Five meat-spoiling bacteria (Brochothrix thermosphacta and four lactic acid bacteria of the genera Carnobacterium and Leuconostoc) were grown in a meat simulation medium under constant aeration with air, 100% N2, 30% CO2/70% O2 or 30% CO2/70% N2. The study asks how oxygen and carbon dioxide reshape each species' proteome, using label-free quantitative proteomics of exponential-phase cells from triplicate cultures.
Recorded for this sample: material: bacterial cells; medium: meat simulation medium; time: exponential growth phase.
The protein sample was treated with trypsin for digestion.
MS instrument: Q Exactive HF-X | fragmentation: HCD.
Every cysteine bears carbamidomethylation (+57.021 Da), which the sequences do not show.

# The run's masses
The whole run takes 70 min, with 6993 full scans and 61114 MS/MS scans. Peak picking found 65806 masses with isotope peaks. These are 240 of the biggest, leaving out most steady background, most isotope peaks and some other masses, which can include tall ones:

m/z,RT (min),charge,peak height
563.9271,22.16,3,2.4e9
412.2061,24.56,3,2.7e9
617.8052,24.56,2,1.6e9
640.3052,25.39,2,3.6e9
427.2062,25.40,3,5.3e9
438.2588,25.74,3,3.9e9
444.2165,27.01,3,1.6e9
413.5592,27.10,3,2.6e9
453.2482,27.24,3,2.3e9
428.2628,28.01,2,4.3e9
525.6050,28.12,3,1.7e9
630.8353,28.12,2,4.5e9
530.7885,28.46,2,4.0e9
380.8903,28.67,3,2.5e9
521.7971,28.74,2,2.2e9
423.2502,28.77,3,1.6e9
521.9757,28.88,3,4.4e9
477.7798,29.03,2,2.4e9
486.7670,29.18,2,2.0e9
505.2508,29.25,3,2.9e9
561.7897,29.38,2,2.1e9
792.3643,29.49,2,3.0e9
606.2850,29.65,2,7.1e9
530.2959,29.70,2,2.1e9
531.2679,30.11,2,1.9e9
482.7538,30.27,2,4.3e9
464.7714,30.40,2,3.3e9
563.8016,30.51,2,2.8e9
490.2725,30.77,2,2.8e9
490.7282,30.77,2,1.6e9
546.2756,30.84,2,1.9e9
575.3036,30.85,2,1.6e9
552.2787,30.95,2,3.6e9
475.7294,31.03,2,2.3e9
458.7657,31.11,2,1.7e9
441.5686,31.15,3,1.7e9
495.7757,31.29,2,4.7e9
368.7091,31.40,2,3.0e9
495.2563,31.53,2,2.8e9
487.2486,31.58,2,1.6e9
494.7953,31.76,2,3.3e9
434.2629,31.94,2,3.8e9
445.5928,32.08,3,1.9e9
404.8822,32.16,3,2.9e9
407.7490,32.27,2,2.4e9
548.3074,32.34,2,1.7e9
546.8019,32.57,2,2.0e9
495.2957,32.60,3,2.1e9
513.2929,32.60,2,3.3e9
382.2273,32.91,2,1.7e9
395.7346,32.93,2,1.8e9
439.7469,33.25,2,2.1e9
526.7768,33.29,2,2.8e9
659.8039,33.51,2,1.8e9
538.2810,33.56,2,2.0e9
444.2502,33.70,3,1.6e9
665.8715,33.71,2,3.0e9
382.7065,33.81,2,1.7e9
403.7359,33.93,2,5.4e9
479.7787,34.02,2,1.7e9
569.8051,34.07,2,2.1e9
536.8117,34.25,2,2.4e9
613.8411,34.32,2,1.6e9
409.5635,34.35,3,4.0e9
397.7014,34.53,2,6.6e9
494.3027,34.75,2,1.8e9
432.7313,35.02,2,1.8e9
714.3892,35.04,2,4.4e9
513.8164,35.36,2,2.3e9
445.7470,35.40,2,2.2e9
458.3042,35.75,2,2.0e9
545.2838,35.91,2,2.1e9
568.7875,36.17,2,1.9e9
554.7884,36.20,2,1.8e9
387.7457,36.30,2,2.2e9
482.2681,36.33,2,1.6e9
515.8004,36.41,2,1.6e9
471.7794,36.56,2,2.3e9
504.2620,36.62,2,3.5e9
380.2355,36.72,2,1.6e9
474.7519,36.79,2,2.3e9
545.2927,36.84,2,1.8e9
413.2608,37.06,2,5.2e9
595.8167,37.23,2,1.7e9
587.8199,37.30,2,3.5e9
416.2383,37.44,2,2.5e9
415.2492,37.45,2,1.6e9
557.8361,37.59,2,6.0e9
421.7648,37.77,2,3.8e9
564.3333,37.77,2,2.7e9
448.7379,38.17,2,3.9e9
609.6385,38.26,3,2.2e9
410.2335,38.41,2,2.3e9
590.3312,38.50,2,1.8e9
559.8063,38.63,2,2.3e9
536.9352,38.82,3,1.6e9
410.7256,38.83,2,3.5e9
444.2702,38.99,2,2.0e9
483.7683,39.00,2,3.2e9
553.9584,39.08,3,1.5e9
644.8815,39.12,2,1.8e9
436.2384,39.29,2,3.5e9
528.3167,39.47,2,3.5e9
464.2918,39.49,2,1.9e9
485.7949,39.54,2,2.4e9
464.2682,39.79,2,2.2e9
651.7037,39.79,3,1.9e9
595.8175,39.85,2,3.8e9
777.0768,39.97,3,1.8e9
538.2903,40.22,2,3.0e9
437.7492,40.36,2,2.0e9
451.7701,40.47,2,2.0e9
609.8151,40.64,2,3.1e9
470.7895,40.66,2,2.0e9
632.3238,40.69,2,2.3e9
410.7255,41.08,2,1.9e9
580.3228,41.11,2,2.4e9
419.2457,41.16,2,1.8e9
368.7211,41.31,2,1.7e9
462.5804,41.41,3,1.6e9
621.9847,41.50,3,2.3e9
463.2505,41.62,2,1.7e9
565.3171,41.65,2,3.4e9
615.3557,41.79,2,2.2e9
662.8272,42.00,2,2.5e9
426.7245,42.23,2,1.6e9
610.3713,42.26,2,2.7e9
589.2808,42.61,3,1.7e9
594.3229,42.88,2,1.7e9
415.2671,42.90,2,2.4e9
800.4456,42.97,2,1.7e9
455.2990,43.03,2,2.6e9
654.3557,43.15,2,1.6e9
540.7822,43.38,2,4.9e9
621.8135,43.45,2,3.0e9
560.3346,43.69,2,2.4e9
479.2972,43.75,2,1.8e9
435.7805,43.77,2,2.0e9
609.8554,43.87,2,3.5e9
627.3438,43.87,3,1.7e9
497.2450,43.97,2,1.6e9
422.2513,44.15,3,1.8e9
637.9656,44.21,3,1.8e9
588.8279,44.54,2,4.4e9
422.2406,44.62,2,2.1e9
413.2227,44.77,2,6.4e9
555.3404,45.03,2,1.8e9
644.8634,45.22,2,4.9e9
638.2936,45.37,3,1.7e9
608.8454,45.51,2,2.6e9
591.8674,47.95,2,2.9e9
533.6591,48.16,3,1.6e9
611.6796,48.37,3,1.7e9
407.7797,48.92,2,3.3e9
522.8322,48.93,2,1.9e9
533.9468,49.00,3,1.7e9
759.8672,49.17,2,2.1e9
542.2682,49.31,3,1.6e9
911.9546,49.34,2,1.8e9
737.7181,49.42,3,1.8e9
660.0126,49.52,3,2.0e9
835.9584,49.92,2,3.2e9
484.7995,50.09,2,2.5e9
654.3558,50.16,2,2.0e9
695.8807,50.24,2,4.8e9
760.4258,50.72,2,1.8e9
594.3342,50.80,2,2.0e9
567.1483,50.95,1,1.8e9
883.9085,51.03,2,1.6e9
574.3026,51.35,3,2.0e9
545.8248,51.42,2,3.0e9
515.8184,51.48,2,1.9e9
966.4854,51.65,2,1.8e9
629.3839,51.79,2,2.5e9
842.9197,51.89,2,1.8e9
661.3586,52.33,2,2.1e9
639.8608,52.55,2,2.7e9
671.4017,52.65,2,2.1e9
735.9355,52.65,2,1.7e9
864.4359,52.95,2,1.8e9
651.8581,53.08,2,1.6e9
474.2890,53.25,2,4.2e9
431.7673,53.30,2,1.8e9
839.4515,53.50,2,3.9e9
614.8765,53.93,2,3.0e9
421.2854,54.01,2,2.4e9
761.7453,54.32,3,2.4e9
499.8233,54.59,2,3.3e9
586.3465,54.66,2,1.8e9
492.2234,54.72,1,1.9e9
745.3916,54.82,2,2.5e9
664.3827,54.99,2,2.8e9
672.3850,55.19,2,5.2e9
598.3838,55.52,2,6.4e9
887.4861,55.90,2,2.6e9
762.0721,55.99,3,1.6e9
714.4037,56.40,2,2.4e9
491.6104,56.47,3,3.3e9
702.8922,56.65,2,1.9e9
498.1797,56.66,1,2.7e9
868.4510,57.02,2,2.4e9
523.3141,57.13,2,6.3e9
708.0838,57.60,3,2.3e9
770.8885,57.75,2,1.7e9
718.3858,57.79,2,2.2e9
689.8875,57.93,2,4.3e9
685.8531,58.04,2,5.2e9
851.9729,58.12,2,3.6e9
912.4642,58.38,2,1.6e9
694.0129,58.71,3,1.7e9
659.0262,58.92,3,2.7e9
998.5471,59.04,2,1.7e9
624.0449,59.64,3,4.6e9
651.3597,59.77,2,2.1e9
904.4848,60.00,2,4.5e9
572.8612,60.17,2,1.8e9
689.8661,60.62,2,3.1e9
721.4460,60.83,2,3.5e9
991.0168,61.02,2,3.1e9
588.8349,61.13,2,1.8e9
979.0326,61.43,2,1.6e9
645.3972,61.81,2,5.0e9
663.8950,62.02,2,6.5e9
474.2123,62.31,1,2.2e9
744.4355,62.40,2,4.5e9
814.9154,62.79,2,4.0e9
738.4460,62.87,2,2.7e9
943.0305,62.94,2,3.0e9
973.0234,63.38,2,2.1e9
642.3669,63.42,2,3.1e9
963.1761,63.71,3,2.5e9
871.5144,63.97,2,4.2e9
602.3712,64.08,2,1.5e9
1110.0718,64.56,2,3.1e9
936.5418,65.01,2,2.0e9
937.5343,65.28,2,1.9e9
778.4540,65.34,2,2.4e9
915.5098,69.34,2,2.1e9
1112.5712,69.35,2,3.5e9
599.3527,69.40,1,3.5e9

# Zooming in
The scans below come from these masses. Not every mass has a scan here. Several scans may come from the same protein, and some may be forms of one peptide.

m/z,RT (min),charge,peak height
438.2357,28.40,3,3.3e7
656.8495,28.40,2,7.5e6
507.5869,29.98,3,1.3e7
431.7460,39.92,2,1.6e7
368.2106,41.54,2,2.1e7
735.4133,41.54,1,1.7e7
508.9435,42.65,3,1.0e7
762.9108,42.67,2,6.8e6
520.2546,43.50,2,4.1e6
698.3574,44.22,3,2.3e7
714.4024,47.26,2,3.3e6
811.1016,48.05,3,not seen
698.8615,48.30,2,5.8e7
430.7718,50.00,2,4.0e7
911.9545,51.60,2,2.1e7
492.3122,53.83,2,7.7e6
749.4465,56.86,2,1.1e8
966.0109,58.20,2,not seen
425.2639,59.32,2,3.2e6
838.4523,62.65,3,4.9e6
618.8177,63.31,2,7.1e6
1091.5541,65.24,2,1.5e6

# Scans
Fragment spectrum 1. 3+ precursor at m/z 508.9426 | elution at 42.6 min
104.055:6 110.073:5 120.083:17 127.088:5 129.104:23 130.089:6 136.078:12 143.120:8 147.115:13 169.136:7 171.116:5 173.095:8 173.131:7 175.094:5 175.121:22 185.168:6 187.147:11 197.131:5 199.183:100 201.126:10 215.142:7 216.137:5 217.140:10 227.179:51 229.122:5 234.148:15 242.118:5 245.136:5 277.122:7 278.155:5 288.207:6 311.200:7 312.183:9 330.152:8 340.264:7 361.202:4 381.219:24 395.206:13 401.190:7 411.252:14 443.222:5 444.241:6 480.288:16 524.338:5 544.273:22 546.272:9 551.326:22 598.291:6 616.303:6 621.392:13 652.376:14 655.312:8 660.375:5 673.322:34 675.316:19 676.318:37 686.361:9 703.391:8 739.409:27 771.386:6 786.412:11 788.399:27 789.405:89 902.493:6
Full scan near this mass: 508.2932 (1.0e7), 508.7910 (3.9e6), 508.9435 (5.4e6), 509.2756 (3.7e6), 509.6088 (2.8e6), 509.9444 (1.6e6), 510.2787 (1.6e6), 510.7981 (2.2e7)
Annotated peaks:
| m/z | ion |
|---|---|
| 147.115 | y1 |
| 234.148 | y2 |
| 381.219 | y3 |
| 480.288 | y4 |
| 551.326 | y5 |
| 652.376 | y6 |
| 739.409 | y7 |
| 216.137 | b2 |
| 616.303 | b6 |
| 673.322 | b7 |
| 786.412 | b8 |
| 129.104 | y1-H2O |
| 130.089 | y1-NH3 |
| 361.202 | y7-H2O++ |
| 598.291 | b6-H2O |
| 655.312 | b7-H2O |
| 120.083 | Imm-F |
Top hit: KSIDGDGLSTAVFSK (firm, 99%)
Apparently also in the isolation window: LILMTMHR/2 at m/z 507.79, with y1 175.121, b2 227.179, y2 312.183, b3 340.264, y3 443.222, y4 544.273, y5 675.316, y6 788.399

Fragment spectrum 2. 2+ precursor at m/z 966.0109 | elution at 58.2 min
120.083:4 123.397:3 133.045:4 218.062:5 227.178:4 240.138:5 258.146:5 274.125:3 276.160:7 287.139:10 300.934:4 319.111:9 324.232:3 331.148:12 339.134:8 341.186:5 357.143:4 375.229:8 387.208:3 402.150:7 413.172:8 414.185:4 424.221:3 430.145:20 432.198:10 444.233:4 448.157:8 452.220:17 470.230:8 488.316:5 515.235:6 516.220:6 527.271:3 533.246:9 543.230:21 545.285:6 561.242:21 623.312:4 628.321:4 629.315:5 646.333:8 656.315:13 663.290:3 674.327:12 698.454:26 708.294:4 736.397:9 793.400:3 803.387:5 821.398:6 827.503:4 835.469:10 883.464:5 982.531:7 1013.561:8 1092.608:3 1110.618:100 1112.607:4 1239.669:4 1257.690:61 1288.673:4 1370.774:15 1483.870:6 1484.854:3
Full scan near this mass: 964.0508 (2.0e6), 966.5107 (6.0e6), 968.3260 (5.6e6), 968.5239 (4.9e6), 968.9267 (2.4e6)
Annotated peaks:
| m/z | ion |
|---|---|
| 276.160 | y2 |
| 375.229 | y3 |
| 488.316 | y4 |
| 698.454 | y6 |
| 827.503 | y7 |
| 1013.561 | y9 |
| 1110.618 | y10 |
| 1257.690 | y11 |
| 1370.774 | y12 |
| 1483.870 | y13 |
| 448.157 | b4 |
| 561.242 | b5 |
| 674.327 | b6 |
| 821.398 | b7 |
| 258.146 | y2-H2O |
| 1092.608 | y10-H2O |
| 1239.669 | y11-H2O |
| 430.145 | b4-H2O |
| 543.230 | b5-H2O |
| 656.315 | b6-H2O |
| 803.387 | b7-H2O |
| 533.246 | a5 |
| 646.333 | a6 |
| 793.400 | a7 |
| 218.062 | internal-GC |
| 227.178 | internal-LI |
| 274.125 | internal-CL |
| 319.111 | internal-TGC |
| 324.232 | internal-PLL |
| 331.148 | internal-GCL |
| 387.208 | internal-CLI |
| 413.172 | internal-PGEE |
| 432.198 | internal-TGCL |
| 444.233 | internal-GCLI |
| 623.312 | internal-PGEEPL |
| 120.083 | Imm-F |
| 133.045 | Imm-C(cam) |
Top hit: ETGCLIFPGEEPLLVEK (firm, 99%)

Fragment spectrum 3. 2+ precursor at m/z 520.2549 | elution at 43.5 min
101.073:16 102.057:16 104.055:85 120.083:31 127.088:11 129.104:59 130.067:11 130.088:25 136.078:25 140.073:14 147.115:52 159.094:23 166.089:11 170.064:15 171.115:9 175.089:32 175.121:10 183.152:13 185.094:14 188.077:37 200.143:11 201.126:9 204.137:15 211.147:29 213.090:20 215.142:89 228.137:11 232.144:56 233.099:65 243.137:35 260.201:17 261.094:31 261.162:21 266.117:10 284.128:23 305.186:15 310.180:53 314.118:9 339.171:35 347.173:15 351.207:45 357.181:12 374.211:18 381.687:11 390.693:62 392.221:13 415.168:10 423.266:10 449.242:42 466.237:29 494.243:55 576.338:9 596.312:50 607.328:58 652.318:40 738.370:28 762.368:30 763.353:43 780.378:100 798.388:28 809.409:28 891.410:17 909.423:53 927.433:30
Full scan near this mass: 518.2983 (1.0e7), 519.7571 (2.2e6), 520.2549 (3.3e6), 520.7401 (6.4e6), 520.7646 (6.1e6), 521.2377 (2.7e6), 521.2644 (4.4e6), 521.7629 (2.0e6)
Annotated peaks:
| m/z | ion |
|---|---|
| 175.121 | y1 |
| 232.144 | y2 |
| 347.173 | y3 |
| 494.243 | y4 |
| 607.328 | y5 |
| 738.370 | y6 |
| 809.409 | y7 |
| 213.090 | b2-H2O |
| 284.128 | b3-H2O |
| 415.168 | b4-H2O |
| 102.057 | a1 |
| 104.055 | Imm-M |
| 120.083 | Imm-F |
Top hit: ETAMLFDGR (firm, 99%)

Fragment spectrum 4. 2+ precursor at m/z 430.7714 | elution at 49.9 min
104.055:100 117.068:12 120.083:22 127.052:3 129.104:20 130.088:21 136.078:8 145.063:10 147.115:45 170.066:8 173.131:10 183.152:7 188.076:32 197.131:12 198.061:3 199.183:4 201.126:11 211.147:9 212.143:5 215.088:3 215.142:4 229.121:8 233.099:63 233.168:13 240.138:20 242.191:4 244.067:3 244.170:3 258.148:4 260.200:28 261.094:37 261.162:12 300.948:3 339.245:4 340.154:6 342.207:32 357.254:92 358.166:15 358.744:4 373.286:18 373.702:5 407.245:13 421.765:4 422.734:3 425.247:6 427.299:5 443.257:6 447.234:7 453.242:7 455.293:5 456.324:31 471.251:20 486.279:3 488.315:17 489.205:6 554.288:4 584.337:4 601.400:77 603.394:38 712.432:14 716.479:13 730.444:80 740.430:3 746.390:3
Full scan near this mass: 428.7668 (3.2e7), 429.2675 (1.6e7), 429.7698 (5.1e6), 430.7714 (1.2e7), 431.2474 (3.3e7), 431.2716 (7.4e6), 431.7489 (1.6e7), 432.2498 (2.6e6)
Annotated peaks:
| m/z | ion |
|---|---|
| 147.115 | y1 |
| 260.200 | y2 |
| 357.254 | y3 |
| 456.324 | y4 |
| 603.394 | y5 |
| 716.479 | y6 |
| 358.744 | y6++ |
| 145.063 | b2 |
| 258.148 | b3 |
| 129.104 | y1-H2O |
| 130.088 | y1-NH3 |
| 242.191 | y2-H2O |
| 339.245 | y3-H2O |
| 127.052 | b2-H2O |
| 240.138 | b3-H2O |
| 486.279 | b5-H2O |
| 117.068 | a2 |
| 421.765 | precursor-H2O++ |
| 120.083 | Imm-F |
Top hit: GSLFVPLK (firm, 99%)
Apparently also in the isolation window: MELDLIK/2 at m/z 431.25, with b2 261.094, y3 373.286, y4 488.315, b4 489.205, y5 601.400, y6 730.444

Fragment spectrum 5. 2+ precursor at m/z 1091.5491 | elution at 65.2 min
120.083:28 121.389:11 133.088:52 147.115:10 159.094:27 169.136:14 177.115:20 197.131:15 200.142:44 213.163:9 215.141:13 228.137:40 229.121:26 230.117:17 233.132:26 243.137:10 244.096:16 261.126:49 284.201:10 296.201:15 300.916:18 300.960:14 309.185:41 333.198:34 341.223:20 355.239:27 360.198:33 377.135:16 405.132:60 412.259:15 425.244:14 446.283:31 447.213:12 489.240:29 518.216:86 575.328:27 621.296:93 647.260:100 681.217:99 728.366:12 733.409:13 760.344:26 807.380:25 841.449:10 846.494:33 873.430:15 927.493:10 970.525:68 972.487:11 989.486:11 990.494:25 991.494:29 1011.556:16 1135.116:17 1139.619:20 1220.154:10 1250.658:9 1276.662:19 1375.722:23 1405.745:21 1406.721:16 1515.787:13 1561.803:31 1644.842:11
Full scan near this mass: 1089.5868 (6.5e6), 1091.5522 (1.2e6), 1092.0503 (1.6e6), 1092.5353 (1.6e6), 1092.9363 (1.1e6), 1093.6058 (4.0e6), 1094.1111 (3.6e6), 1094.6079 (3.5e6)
Annotated peaks:
| m/z | ion |
|---|---|
| 621.296 | y5 |
| 807.380 | y6 |
| 733.409 | b7 |
| 846.494 | b8 |
| 1276.662 | b11 |
| 1375.722 | b12 |
| 1561.803 | b13 |
| 244.096 | y2-H2O |
| 159.094 | Imm-W |
Top hit: HSLPNALIWEDVWPYVEN (tentative, 60%)

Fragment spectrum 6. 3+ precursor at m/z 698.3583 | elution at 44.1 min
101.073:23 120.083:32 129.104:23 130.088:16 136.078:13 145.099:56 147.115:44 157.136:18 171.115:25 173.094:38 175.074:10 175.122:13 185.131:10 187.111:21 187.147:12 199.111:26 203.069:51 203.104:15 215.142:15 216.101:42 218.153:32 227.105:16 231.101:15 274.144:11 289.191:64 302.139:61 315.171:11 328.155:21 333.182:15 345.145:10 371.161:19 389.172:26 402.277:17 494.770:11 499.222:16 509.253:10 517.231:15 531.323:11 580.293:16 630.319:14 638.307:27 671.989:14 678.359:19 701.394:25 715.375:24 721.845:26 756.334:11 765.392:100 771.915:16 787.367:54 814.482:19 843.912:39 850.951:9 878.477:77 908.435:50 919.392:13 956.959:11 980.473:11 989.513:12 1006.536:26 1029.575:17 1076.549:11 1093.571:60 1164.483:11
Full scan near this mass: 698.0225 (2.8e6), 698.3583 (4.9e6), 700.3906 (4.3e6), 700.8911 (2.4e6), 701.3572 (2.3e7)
Annotated peaks: none made
Top hit: unknown

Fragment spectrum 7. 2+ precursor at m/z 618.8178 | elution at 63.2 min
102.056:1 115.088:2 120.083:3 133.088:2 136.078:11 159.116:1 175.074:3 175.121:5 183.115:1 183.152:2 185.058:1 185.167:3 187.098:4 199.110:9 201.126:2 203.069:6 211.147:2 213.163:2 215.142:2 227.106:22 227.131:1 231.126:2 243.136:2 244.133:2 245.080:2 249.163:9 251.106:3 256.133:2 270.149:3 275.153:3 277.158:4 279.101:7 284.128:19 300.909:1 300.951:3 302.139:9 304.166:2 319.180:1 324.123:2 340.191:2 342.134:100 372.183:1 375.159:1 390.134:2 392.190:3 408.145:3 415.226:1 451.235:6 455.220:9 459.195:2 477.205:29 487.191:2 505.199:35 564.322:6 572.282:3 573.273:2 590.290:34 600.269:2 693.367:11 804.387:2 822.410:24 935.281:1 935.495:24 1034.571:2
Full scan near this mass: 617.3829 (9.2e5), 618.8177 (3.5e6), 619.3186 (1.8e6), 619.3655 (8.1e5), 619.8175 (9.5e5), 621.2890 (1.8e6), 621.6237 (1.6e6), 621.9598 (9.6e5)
Annotated peaks:
| m/z | ion |
|---|---|
| 175.121 | y1 |
| 304.166 | y2 |
| 451.235 | y3 |
| 564.322 | y4 |
| 693.367 | y5 |
| 822.410 | y6 |
| 935.495 | y7 |
| 1034.571 | y8 |
| 203.069 | b2 |
| 302.139 | b3 |
| 415.226 | b4 |
| 185.058 | b2-H2O |
| 284.128 | b3-H2O |
| 175.074 | a2 |
| 372.183 | internal-LEE |
| 102.056 | Imm-E |
| 120.083 | Imm-F |
Top hit: DSVLEELFER (firm, 99%)

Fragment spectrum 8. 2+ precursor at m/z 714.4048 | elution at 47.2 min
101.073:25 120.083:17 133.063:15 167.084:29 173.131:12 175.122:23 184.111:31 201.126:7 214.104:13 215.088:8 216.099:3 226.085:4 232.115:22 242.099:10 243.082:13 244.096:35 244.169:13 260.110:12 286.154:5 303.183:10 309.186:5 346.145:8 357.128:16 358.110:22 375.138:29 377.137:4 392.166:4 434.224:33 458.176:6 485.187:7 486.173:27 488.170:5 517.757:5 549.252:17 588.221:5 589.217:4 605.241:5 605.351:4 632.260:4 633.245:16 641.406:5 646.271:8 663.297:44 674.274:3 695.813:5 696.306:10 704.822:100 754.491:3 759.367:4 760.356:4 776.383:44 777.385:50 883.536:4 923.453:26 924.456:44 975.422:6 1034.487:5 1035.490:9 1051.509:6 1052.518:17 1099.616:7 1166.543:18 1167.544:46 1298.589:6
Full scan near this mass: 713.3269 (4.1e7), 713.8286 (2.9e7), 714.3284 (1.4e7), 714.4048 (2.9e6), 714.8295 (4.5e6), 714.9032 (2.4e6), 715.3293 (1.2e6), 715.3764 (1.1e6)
Annotated peaks:
| m/z | ion |
|---|---|
| 244.169 | y2 |
| 641.406 | y6 |
| 754.491 | y7 |
| 883.536 | y8 |
| 1099.616 | y10 |
| 201.126 | b2 |
| 173.131 | a2 |
| 101.073 | Imm-Q |
Top hit: SLQSEEIALNVPK (good, 90%)
Apparently also in the isolation window: QMDQFLNDMQR/2 at m/z 713.33, with y1 175.122, b2 260.110, y2 303.183, b3 375.138, y3 434.224, y4 549.252, y5 663.297, y6 776.383, y7 923.453, y8 1051.509, y9 1166.543

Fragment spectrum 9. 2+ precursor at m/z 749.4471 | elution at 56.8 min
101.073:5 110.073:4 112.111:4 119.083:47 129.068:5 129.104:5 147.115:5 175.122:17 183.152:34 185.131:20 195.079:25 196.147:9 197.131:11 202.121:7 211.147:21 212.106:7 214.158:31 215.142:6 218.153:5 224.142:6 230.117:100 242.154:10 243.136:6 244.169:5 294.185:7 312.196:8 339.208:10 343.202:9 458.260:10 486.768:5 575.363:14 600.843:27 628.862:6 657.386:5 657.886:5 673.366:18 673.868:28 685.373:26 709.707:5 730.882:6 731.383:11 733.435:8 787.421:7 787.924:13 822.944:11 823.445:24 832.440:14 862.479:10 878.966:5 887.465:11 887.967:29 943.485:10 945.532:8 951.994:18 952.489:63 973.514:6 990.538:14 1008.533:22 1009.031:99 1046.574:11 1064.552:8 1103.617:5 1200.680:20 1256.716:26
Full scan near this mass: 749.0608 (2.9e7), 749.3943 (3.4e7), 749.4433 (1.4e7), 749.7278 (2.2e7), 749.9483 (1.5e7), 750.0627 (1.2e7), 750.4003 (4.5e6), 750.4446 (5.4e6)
Annotated peaks:
| m/z | ion |
|---|---|
| 147.115 | y1 |
| 218.153 | y2 |
| 575.363 | y5 |
| 733.435 | y7 |
| 862.479 | y8 |
| 990.538 | y9 |
| 1103.617 | y10 |
| 1200.680 | y11 |
| 600.843 | y11++ |
| 657.386 | y12++ |
| 185.131 | b2 |
| 129.104 | y1-H2O |
| 973.514 | y9-NH3 |
| 486.768 | y9-H2O++ |
| 101.073 | Imm-Q |
| 657.886 | y12++ isotope |
Top hit: LAIPIQESAPFLAK (good, 90%)

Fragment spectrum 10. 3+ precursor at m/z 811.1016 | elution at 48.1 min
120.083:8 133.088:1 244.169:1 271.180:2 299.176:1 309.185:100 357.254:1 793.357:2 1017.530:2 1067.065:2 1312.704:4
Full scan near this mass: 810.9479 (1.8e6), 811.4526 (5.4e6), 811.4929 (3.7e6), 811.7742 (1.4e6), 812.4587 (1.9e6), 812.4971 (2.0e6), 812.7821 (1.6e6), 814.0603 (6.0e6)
Annotated peaks:
| m/z | ion |
|---|---|
| 357.254 | y3 |
| 1017.530 | y20++ |
| 1067.065 | y21++ |
| 299.176 | b4 |
Top hit: GAGLVADNQHPGGNITGVSDLTPIK (tentative, 60%)

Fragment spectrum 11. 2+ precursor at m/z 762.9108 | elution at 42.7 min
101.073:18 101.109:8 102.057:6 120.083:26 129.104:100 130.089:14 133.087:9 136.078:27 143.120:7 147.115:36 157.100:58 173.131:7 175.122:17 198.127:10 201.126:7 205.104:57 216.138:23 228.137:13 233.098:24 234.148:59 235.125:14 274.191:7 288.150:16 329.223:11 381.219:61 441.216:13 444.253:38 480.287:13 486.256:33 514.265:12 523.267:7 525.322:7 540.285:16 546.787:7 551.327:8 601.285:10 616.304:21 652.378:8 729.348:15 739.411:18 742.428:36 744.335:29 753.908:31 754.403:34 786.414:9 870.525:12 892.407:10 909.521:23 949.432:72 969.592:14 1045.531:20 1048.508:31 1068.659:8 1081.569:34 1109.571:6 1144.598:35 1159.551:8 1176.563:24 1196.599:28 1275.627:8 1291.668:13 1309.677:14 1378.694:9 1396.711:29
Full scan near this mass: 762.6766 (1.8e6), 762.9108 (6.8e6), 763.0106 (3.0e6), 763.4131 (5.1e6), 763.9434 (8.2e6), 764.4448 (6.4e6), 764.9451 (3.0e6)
The same neutral mass as scan 1, in a different charge state and at about the same time. The peaks in common include scan 1's b8, y1, y2, y3, y4, y5, y6 and y7.
Annotated peaks:
| m/z | ion |
|---|---|
| 147.115 | y1 |
| 234.148 | y2 |
| 381.219 | y3 |
| 480.287 | y4 |
| 551.327 | y5 |
| 652.378 | y6 |
| 739.411 | y7 |
| 909.521 | y9 |
| 1081.569 | y11 |
| 1196.599 | y12 |
| 1309.677 | y13 |
| 1396.711 | y14 |
| 216.138 | b2 |
| 329.223 | b3 |
| 444.253 | b4 |
| 616.304 | b6 |
| 786.414 | b8 |
| 1045.531 | b11 |
| 523.267 | b11++ |
| 1144.598 | b12 |
| 1291.668 | b13 |
| 1378.694 | b14 |
| 129.104 | y1-H2O |
| 130.089 | y1-NH3 |
| 198.127 | b2-H2O |
| 514.265 | b11-H2O++ |
| 101.109 | a1 |
| 753.908 | precursor-H2O++ |
| 754.403 | precursor-NH3++ |
| 173.131 | internal-SI-CO |
| 201.126 | internal-SI |
| 120.083 | Imm-F |
Top hit: KSIDGDGLSTAVFSK (firm, 99%)

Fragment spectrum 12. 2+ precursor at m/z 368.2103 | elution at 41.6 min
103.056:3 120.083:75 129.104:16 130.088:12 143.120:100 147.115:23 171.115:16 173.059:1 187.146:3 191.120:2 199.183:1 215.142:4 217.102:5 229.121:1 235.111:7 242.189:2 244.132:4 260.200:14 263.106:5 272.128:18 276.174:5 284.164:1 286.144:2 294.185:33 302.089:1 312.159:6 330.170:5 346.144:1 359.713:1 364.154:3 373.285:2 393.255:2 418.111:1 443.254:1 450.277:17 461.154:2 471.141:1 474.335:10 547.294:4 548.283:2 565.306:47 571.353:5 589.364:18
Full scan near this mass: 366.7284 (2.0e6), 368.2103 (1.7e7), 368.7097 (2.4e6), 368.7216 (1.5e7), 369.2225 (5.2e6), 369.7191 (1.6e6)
Annotated peaks:
| m/z | ion |
|---|---|
| 147.115 | y1 |
| 294.185 | y2 |
| 393.255 | y3 |
| 450.277 | y4 |
| 565.306 | y5 |
| 171.115 | b2 |
| 286.144 | b3 |
| 129.104 | y1-H2O |
| 130.088 | y1-NH3 |
| 276.174 | y2-H2O |
| 547.294 | y5-H2O |
| 548.283 | y5-NH3 |
| 143.120 | a2 |
| 173.059 | internal-DG |
| 229.121 | internal-LD |
| 272.128 | internal-DGV |
| 120.083 | Imm-F |
Top hit: GLDGVFK (firm, 98%)

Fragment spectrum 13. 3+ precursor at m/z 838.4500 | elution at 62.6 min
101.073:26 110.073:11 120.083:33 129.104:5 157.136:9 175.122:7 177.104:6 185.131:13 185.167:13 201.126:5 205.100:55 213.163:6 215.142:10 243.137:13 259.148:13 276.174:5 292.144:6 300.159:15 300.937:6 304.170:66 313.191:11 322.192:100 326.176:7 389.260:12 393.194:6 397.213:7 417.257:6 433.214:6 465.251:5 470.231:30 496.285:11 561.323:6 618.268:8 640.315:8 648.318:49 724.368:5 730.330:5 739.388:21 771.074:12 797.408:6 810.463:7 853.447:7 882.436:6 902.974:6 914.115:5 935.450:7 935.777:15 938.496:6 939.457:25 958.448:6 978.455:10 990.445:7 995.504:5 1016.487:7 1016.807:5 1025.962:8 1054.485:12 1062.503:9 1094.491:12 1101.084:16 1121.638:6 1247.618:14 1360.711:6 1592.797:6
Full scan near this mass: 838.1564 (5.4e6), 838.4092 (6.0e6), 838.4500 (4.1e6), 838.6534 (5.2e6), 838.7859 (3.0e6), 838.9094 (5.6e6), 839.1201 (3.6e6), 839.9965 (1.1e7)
Annotated peaks:
| m/z | ion |
|---|---|
| 175.122 | y1 |
| 724.368 | y6 |
| 1247.618 | y11 |
| 1360.711 | y12 |
| 1592.797 | y14 |
| 853.447 | y15++ |
| 902.974 | y16++ |
| 938.496 | y17++ |
| 1101.084 | y20++ |
| 185.131 | b2 |
| 313.191 | b3 |
| 157.136 | a2 |
| 101.073 | Imm-Q |
| 110.073 | Imm-H |
Top hit: LAQPDIAVITMIGESHIEYLGSR (good, 90%)

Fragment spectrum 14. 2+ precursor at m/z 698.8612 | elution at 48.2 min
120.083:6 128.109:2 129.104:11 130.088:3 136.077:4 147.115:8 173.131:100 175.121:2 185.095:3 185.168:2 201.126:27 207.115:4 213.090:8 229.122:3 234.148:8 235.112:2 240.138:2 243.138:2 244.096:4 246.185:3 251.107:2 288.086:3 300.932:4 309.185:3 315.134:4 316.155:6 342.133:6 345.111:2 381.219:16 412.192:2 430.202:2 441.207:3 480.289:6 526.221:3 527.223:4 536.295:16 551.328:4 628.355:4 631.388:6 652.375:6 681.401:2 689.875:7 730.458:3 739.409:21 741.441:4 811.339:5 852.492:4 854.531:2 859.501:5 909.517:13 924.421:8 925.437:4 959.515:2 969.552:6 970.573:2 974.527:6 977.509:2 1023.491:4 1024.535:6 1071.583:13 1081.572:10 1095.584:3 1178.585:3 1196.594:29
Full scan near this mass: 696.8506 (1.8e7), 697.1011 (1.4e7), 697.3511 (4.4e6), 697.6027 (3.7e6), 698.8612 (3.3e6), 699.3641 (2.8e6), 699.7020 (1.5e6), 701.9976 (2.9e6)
Against scan 1, the neutral mass is about 128.10 Da lighter. Shared peaks include scan 1's y1, y2, y3, y4, y5, y6 and y7.
Annotated peaks:
| m/z | ion |
|---|---|
| 147.115 | y1 |
| 234.148 | y2 |
| 381.219 | y3 |
| 480.289 | y4 |
| 551.328 | y5 |
| 652.375 | y6 |
| 739.409 | y7 |
| 852.492 | y8 |
| 909.517 | y9 |
| 1081.572 | y11 |
| 1196.594 | y12 |
| 201.126 | b2 |
| 316.155 | b3 |
| 129.104 | y1-H2O |
| 130.088 | y1-NH3 |
| 1178.585 | y12-H2O |
| 527.223 | b6-H2O |
| 173.131 | a2 |
| 207.115 | internal-FS-CO |
| 229.122 | internal-ID |
| 235.112 | internal-FS |
| 288.086 | internal-DGD |
| 345.111 | internal-DGDG |
| 120.083 | Imm-F |
Top hit: SIDGDGLSTAVFSK (firm, 99%)

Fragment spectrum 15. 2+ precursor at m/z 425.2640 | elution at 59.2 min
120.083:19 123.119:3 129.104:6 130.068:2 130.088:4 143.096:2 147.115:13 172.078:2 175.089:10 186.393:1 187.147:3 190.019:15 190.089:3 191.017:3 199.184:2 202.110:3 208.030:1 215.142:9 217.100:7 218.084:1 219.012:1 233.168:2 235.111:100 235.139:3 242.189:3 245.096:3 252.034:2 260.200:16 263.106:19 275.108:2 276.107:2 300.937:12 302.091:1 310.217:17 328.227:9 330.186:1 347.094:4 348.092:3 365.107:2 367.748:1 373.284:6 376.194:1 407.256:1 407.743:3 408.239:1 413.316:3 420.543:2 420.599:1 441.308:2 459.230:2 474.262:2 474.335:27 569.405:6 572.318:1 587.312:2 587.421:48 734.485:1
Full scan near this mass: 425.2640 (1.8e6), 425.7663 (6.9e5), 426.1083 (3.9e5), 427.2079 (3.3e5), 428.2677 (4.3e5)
Annotated peaks:
| m/z | ion |
|---|---|
| 147.115 | y1 |
| 260.200 | y2 |
| 373.284 | y3 |
| 474.335 | y4 |
| 587.421 | y5 |
| 734.485 | y6 |
| 367.748 | y6++ |
| 263.106 | b2 |
| 376.194 | b3 |
| 129.104 | y1-H2O |
| 130.088 | y1-NH3 |
| 242.189 | y2-H2O |
| 569.405 | y5-H2O |
| 245.096 | b2-H2O |
| 459.230 | b4-H2O |
| 572.318 | b5-H2O |
| 235.111 | a2 |
| 187.147 | internal-LT-CO |
| 215.142 | internal-LT |
| 310.217 | internal-LTL-H2O |
| 328.227 | internal-LTL |
| 120.083 | Imm-F |
Top hit: DFLTLLK (firm, 99%)

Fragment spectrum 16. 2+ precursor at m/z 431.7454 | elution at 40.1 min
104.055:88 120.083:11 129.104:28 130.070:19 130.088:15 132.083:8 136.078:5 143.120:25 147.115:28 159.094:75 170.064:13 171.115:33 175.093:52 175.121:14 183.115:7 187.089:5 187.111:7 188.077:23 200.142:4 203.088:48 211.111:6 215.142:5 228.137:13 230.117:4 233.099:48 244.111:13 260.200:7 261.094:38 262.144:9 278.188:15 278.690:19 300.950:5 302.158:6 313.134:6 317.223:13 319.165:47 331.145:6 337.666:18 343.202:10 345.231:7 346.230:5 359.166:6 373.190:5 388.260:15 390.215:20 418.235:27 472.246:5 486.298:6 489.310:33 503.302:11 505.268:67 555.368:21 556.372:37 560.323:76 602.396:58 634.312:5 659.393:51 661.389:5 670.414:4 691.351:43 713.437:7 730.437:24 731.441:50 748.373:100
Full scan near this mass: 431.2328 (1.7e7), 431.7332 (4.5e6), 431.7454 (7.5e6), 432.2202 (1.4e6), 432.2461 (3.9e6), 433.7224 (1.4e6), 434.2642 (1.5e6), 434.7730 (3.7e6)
Annotated peaks:
| m/z | ion |
|---|---|
| 147.115 | y1 |
| 260.200 | y2 |
| 317.223 | y3 |
| 388.260 | y4 |
| 489.310 | y5 |
| 602.396 | y6 |
| 731.441 | y7 |
| 261.094 | b2 |
| 129.104 | y1-H2O |
| 130.088 | y1-NH3 |
| 233.099 | a2 |
| 230.117 | internal-TAG |
| 343.202 | internal-ITAG |
| 104.055 | Imm-M |
Top hit: MEITAGLK (firm, 99%)
Apparently also in the isolation window: LGWSVGDK/2 at m/z 431.23, with b2 171.115, y2 262.144, y3 319.165, y4 418.235, y5 505.268, y6 691.351, y7 748.373

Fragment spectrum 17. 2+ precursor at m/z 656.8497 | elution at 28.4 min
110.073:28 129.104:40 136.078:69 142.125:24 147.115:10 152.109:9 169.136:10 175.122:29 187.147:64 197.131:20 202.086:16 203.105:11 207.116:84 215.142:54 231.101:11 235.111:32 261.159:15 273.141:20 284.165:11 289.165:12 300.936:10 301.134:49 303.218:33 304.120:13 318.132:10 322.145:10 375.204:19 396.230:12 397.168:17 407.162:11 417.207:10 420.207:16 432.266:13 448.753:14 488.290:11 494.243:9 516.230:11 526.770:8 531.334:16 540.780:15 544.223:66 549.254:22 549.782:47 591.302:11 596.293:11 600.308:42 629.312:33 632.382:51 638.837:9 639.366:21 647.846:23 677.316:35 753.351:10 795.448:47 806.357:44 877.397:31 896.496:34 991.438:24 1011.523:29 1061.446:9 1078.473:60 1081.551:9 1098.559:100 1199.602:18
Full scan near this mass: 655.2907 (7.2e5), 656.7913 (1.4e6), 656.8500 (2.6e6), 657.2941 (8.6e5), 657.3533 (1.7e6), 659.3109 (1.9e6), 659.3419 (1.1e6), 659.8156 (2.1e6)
Annotated peaks:
| m/z | ion |
|---|---|
| 175.122 | y1 |
| 303.218 | y2 |
| 432.266 | y3 |
| 531.334 | y4 |
| 632.382 | y5 |
| 795.448 | y6 |
| 896.496 | y7 |
| 448.753 | y7++ |
| 1011.523 | y8 |
| 1098.559 | y9 |
| 549.782 | y9++ |
| 1199.602 | y10 |
| 600.308 | y10++ |
| 215.142 | b2 |
| 417.207 | b4 |
| 540.780 | y9-H2O++ |
| 591.302 | y10-H2O++ |
| 197.131 | b2-H2O |
| 284.165 | b3-H2O |
| 187.147 | a2 |
| 647.846 | precursor-H2O++ |
| 304.120 | internal-TSD |
| 136.078 | Imm-Y |
Top hit: LTSDTYTVEKR (firm, 99%)
Apparently also in the isolation window: AYSNAEQEMNR/2 at m/z 656.79, with b2 235.111, y2 289.165, b3 322.145, y3 420.207, y4 549.254, y5 677.316, y6 806.357, y7 877.397, y8 991.438, y9 1078.473

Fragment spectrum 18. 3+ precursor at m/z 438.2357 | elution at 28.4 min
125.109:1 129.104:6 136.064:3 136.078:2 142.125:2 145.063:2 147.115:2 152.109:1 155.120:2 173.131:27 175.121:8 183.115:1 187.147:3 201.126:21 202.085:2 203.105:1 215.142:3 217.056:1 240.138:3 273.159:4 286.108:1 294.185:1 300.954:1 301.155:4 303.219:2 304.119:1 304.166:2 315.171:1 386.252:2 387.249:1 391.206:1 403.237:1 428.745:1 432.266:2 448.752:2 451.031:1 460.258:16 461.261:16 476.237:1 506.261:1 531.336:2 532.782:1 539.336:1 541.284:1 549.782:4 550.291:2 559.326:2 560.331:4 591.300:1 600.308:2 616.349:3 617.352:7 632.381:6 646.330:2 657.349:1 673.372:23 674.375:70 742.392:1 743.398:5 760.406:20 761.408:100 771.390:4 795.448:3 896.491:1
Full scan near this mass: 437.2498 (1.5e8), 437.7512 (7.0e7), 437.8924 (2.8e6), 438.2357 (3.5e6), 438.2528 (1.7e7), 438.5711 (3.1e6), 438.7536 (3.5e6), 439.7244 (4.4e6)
Same neutral mass as scan 17, in a different charge state and at about the same time. The peaks in common include that scan's y3, y4, y5, y6, y7, y7++, y9++ and y10++.
Annotated peaks:
| m/z | ion |
|---|---|
| 175.121 | y1 |
| 303.219 | y2 |
| 432.266 | y3 |
| 531.336 | y4 |
| 632.381 | y5 |
| 795.448 | y6 |
| 896.491 | y7 |
| 448.752 | y7++ |
| 506.261 | y8++ |
| 549.782 | y9++ |
| 600.308 | y10++ |
| 215.142 | b2 |
| 591.300 | y10-H2O++ |
| 187.147 | a2 |
| 136.078 | Imm-Y |
Top hit: LTSDTYTVEKR (good, 90%)
Apparently also in the isolation window: ISGGVGVER/2 at m/z 437.25, with b2 201.126, y2 304.166, b4 315.171, y3 403.237, y4 460.258, y5 559.326, y6 616.349, y7 673.372, y8 760.406

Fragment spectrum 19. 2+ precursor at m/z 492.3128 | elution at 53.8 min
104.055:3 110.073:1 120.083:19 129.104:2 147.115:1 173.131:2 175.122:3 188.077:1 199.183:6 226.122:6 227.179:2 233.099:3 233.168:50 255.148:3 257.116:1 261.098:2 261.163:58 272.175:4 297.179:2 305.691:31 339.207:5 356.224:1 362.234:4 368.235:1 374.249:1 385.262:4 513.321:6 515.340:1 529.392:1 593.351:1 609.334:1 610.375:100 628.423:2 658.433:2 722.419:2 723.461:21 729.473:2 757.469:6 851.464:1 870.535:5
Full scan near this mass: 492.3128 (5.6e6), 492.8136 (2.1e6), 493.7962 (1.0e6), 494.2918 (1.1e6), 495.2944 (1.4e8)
Annotated peaks:
| m/z | ion |
|---|---|
| 175.122 | y1 |
| 272.175 | y2 |
| 385.262 | y3 |
| 513.321 | y4 |
| 610.375 | y5 |
| 305.691 | y5++ |
| 723.461 | y6 |
| 362.234 | y6++ |
| 870.535 | y7 |
| 261.163 | b2 |
| 374.249 | b3 |
| 255.148 | y2-NH3 |
| 368.235 | y3-NH3 |
| 593.351 | y5-NH3 |
| 297.179 | y5-NH3++ |
| 233.168 | a2 |
| 226.122 | internal-PQ |
| 339.207 | internal-IPQ |
| 120.083 | Imm-F |
Top hit: LFIPQIPR (firm, 99%)

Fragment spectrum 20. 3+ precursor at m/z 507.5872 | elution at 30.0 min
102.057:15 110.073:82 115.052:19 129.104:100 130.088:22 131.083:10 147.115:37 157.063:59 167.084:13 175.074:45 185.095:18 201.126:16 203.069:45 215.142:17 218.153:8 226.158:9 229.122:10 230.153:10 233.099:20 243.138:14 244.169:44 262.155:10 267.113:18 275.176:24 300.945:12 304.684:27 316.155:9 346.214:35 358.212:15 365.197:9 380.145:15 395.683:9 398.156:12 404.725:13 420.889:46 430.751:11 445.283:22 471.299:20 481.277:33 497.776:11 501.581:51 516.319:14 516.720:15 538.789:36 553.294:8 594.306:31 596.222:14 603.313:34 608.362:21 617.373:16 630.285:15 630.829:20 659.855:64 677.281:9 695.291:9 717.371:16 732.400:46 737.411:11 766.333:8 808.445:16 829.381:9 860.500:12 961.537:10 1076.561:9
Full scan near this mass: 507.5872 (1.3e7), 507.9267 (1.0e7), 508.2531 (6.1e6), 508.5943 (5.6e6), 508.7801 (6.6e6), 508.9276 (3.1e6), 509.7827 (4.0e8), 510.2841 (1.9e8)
Annotated peaks:
| m/z | ion |
|---|---|
| 147.115 | y1 |
| 244.169 | y2 |
| 358.212 | y3 |
| 471.299 | y4 |
| 608.362 | y5 |
| 304.684 | y5++ |
| 737.411 | y6 |
| 808.445 | y7 |
| 404.725 | y7++ |
| 497.776 | y9++ |
| 630.829 | y11++ |
| 420.889 | y11+++ |
| 398.156 | b3 |
| 129.104 | y1-H2O |
| 130.088 | y1-NH3 |
| 226.158 | y2-H2O |
| 553.294 | y10-H2O++ |
| 380.145 | b3-H2O |
| 596.222 | b5-H2O |
| 695.291 | b6-H2O |
| 766.333 | b7-H2O |
| 516.720 | b9-H2O++ |
| 630.285 | b11-H2O++ |
| 102.057 | a1 |
| 233.099 | a2 |
| 501.581 | precursor-H2O+++ |
| 365.197 | internal-HLN |
| 110.073 | Imm-H |
Top hit: EMHESVAEHLNPK (good, 90%)
Apparently also in the isolation window: SDLEDTKDTAVAGAK/3 at m/z 507.59, with b2 203.069, y2 218.153, y3 275.176, b3 316.155, y4 346.214, y5 445.283, y6 516.319, y7 617.373, y8 732.400, y9 860.500

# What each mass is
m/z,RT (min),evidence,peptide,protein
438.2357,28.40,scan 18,LTSDTYTVEKR,FAD:protein FMN transferase (A0A7Z8D0H8)
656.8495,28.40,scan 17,LTSDTYTVEKR,FAD:protein FMN transferase (A0A7Z8D0H8)
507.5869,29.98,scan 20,EMHESVAEHLNPK,murF
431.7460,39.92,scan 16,MEITAGLK,murF
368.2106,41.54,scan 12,GLDGVFK,FAD:protein FMN transferase (A0A7Z8D0H8)
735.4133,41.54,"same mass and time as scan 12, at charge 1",GLDGVFK,FAD:protein FMN transferase (A0A7Z8D0H8)
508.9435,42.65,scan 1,KSIDGDGLSTAVFSK,FAD:protein FMN transferase (A0A7Z8D0H8)
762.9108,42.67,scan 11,KSIDGDGLSTAVFSK,FAD:protein FMN transferase (A0A7Z8D0H8)
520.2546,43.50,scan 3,ETAMLFDGR,Cobalt ABC transporter ATP-binding protein (A0A7Z8G503)
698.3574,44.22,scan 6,unassigned,-
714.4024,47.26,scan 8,SLQSEEIALNVPK,Cobalt ABC transporter ATP-binding protein (A0A7Z8G503)
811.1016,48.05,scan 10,GAGLVADNQHPGGNITGVSDLTPIK (uncertain),"ABC transporter substrate-binding protein (A0AAW8RC66), if the peptide is right"
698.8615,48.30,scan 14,SIDGDGLSTAVFSK,FAD:protein FMN transferase (A0A7Z8D0H8)
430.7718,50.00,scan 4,GSLFVPLK,murF
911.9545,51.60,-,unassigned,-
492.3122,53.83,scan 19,LFIPQIPR,Cobalt ABC transporter ATP-binding protein (A0A7Z8G503)
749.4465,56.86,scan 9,LAIPIQESAPFLAK,murF
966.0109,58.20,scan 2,ETGCLIFPGEEPLLVEK,murF
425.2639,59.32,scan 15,DFLTLLK,Cobalt ABC transporter ATP-binding protein (A0A7Z8G503)
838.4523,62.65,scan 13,LAQPDIAVITMIGESHIEYLGSR,murF
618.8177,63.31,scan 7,DSVLEELFER,Cobalt ABC transporter ATP-binding protein (A0A7Z8G503)
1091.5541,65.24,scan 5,HSLPNALIWEDVWPYVEN (uncertain),"Cobalt ABC transporter ATP-binding protein (A0A7Z8G503), if the peptide is right"

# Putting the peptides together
- Scans 1, 11, 12, 14, 17 and 18: 4 peptides of FAD:protein FMN transferase (CKN69_03475, A0A7Z8D0H8). These scans cover residues 294-308 and 339-356 of its 360 residues.
- Scans 2, 4, 9, 13, 16 and 20: 6 peptides of UDP-N-acetylmuramoyl-tripeptide--D-alanyl-D-alanine ligase (murF, A0A7Z8G501). These scans cover residues 39-46, 177-199, 207-231, 298-311 and 374-386 of its 459 residues.
- Scans 3, 7, 8, 15 and 19: 5 peptides of Cobalt ABC transporter ATP-binding protein (CKN69_09160, A0A7Z8G503). These scans cover residues 180-186, 242-249, 275-287, 384-393 and 494-502 of its 546 residues. Scan 5 may belong here too.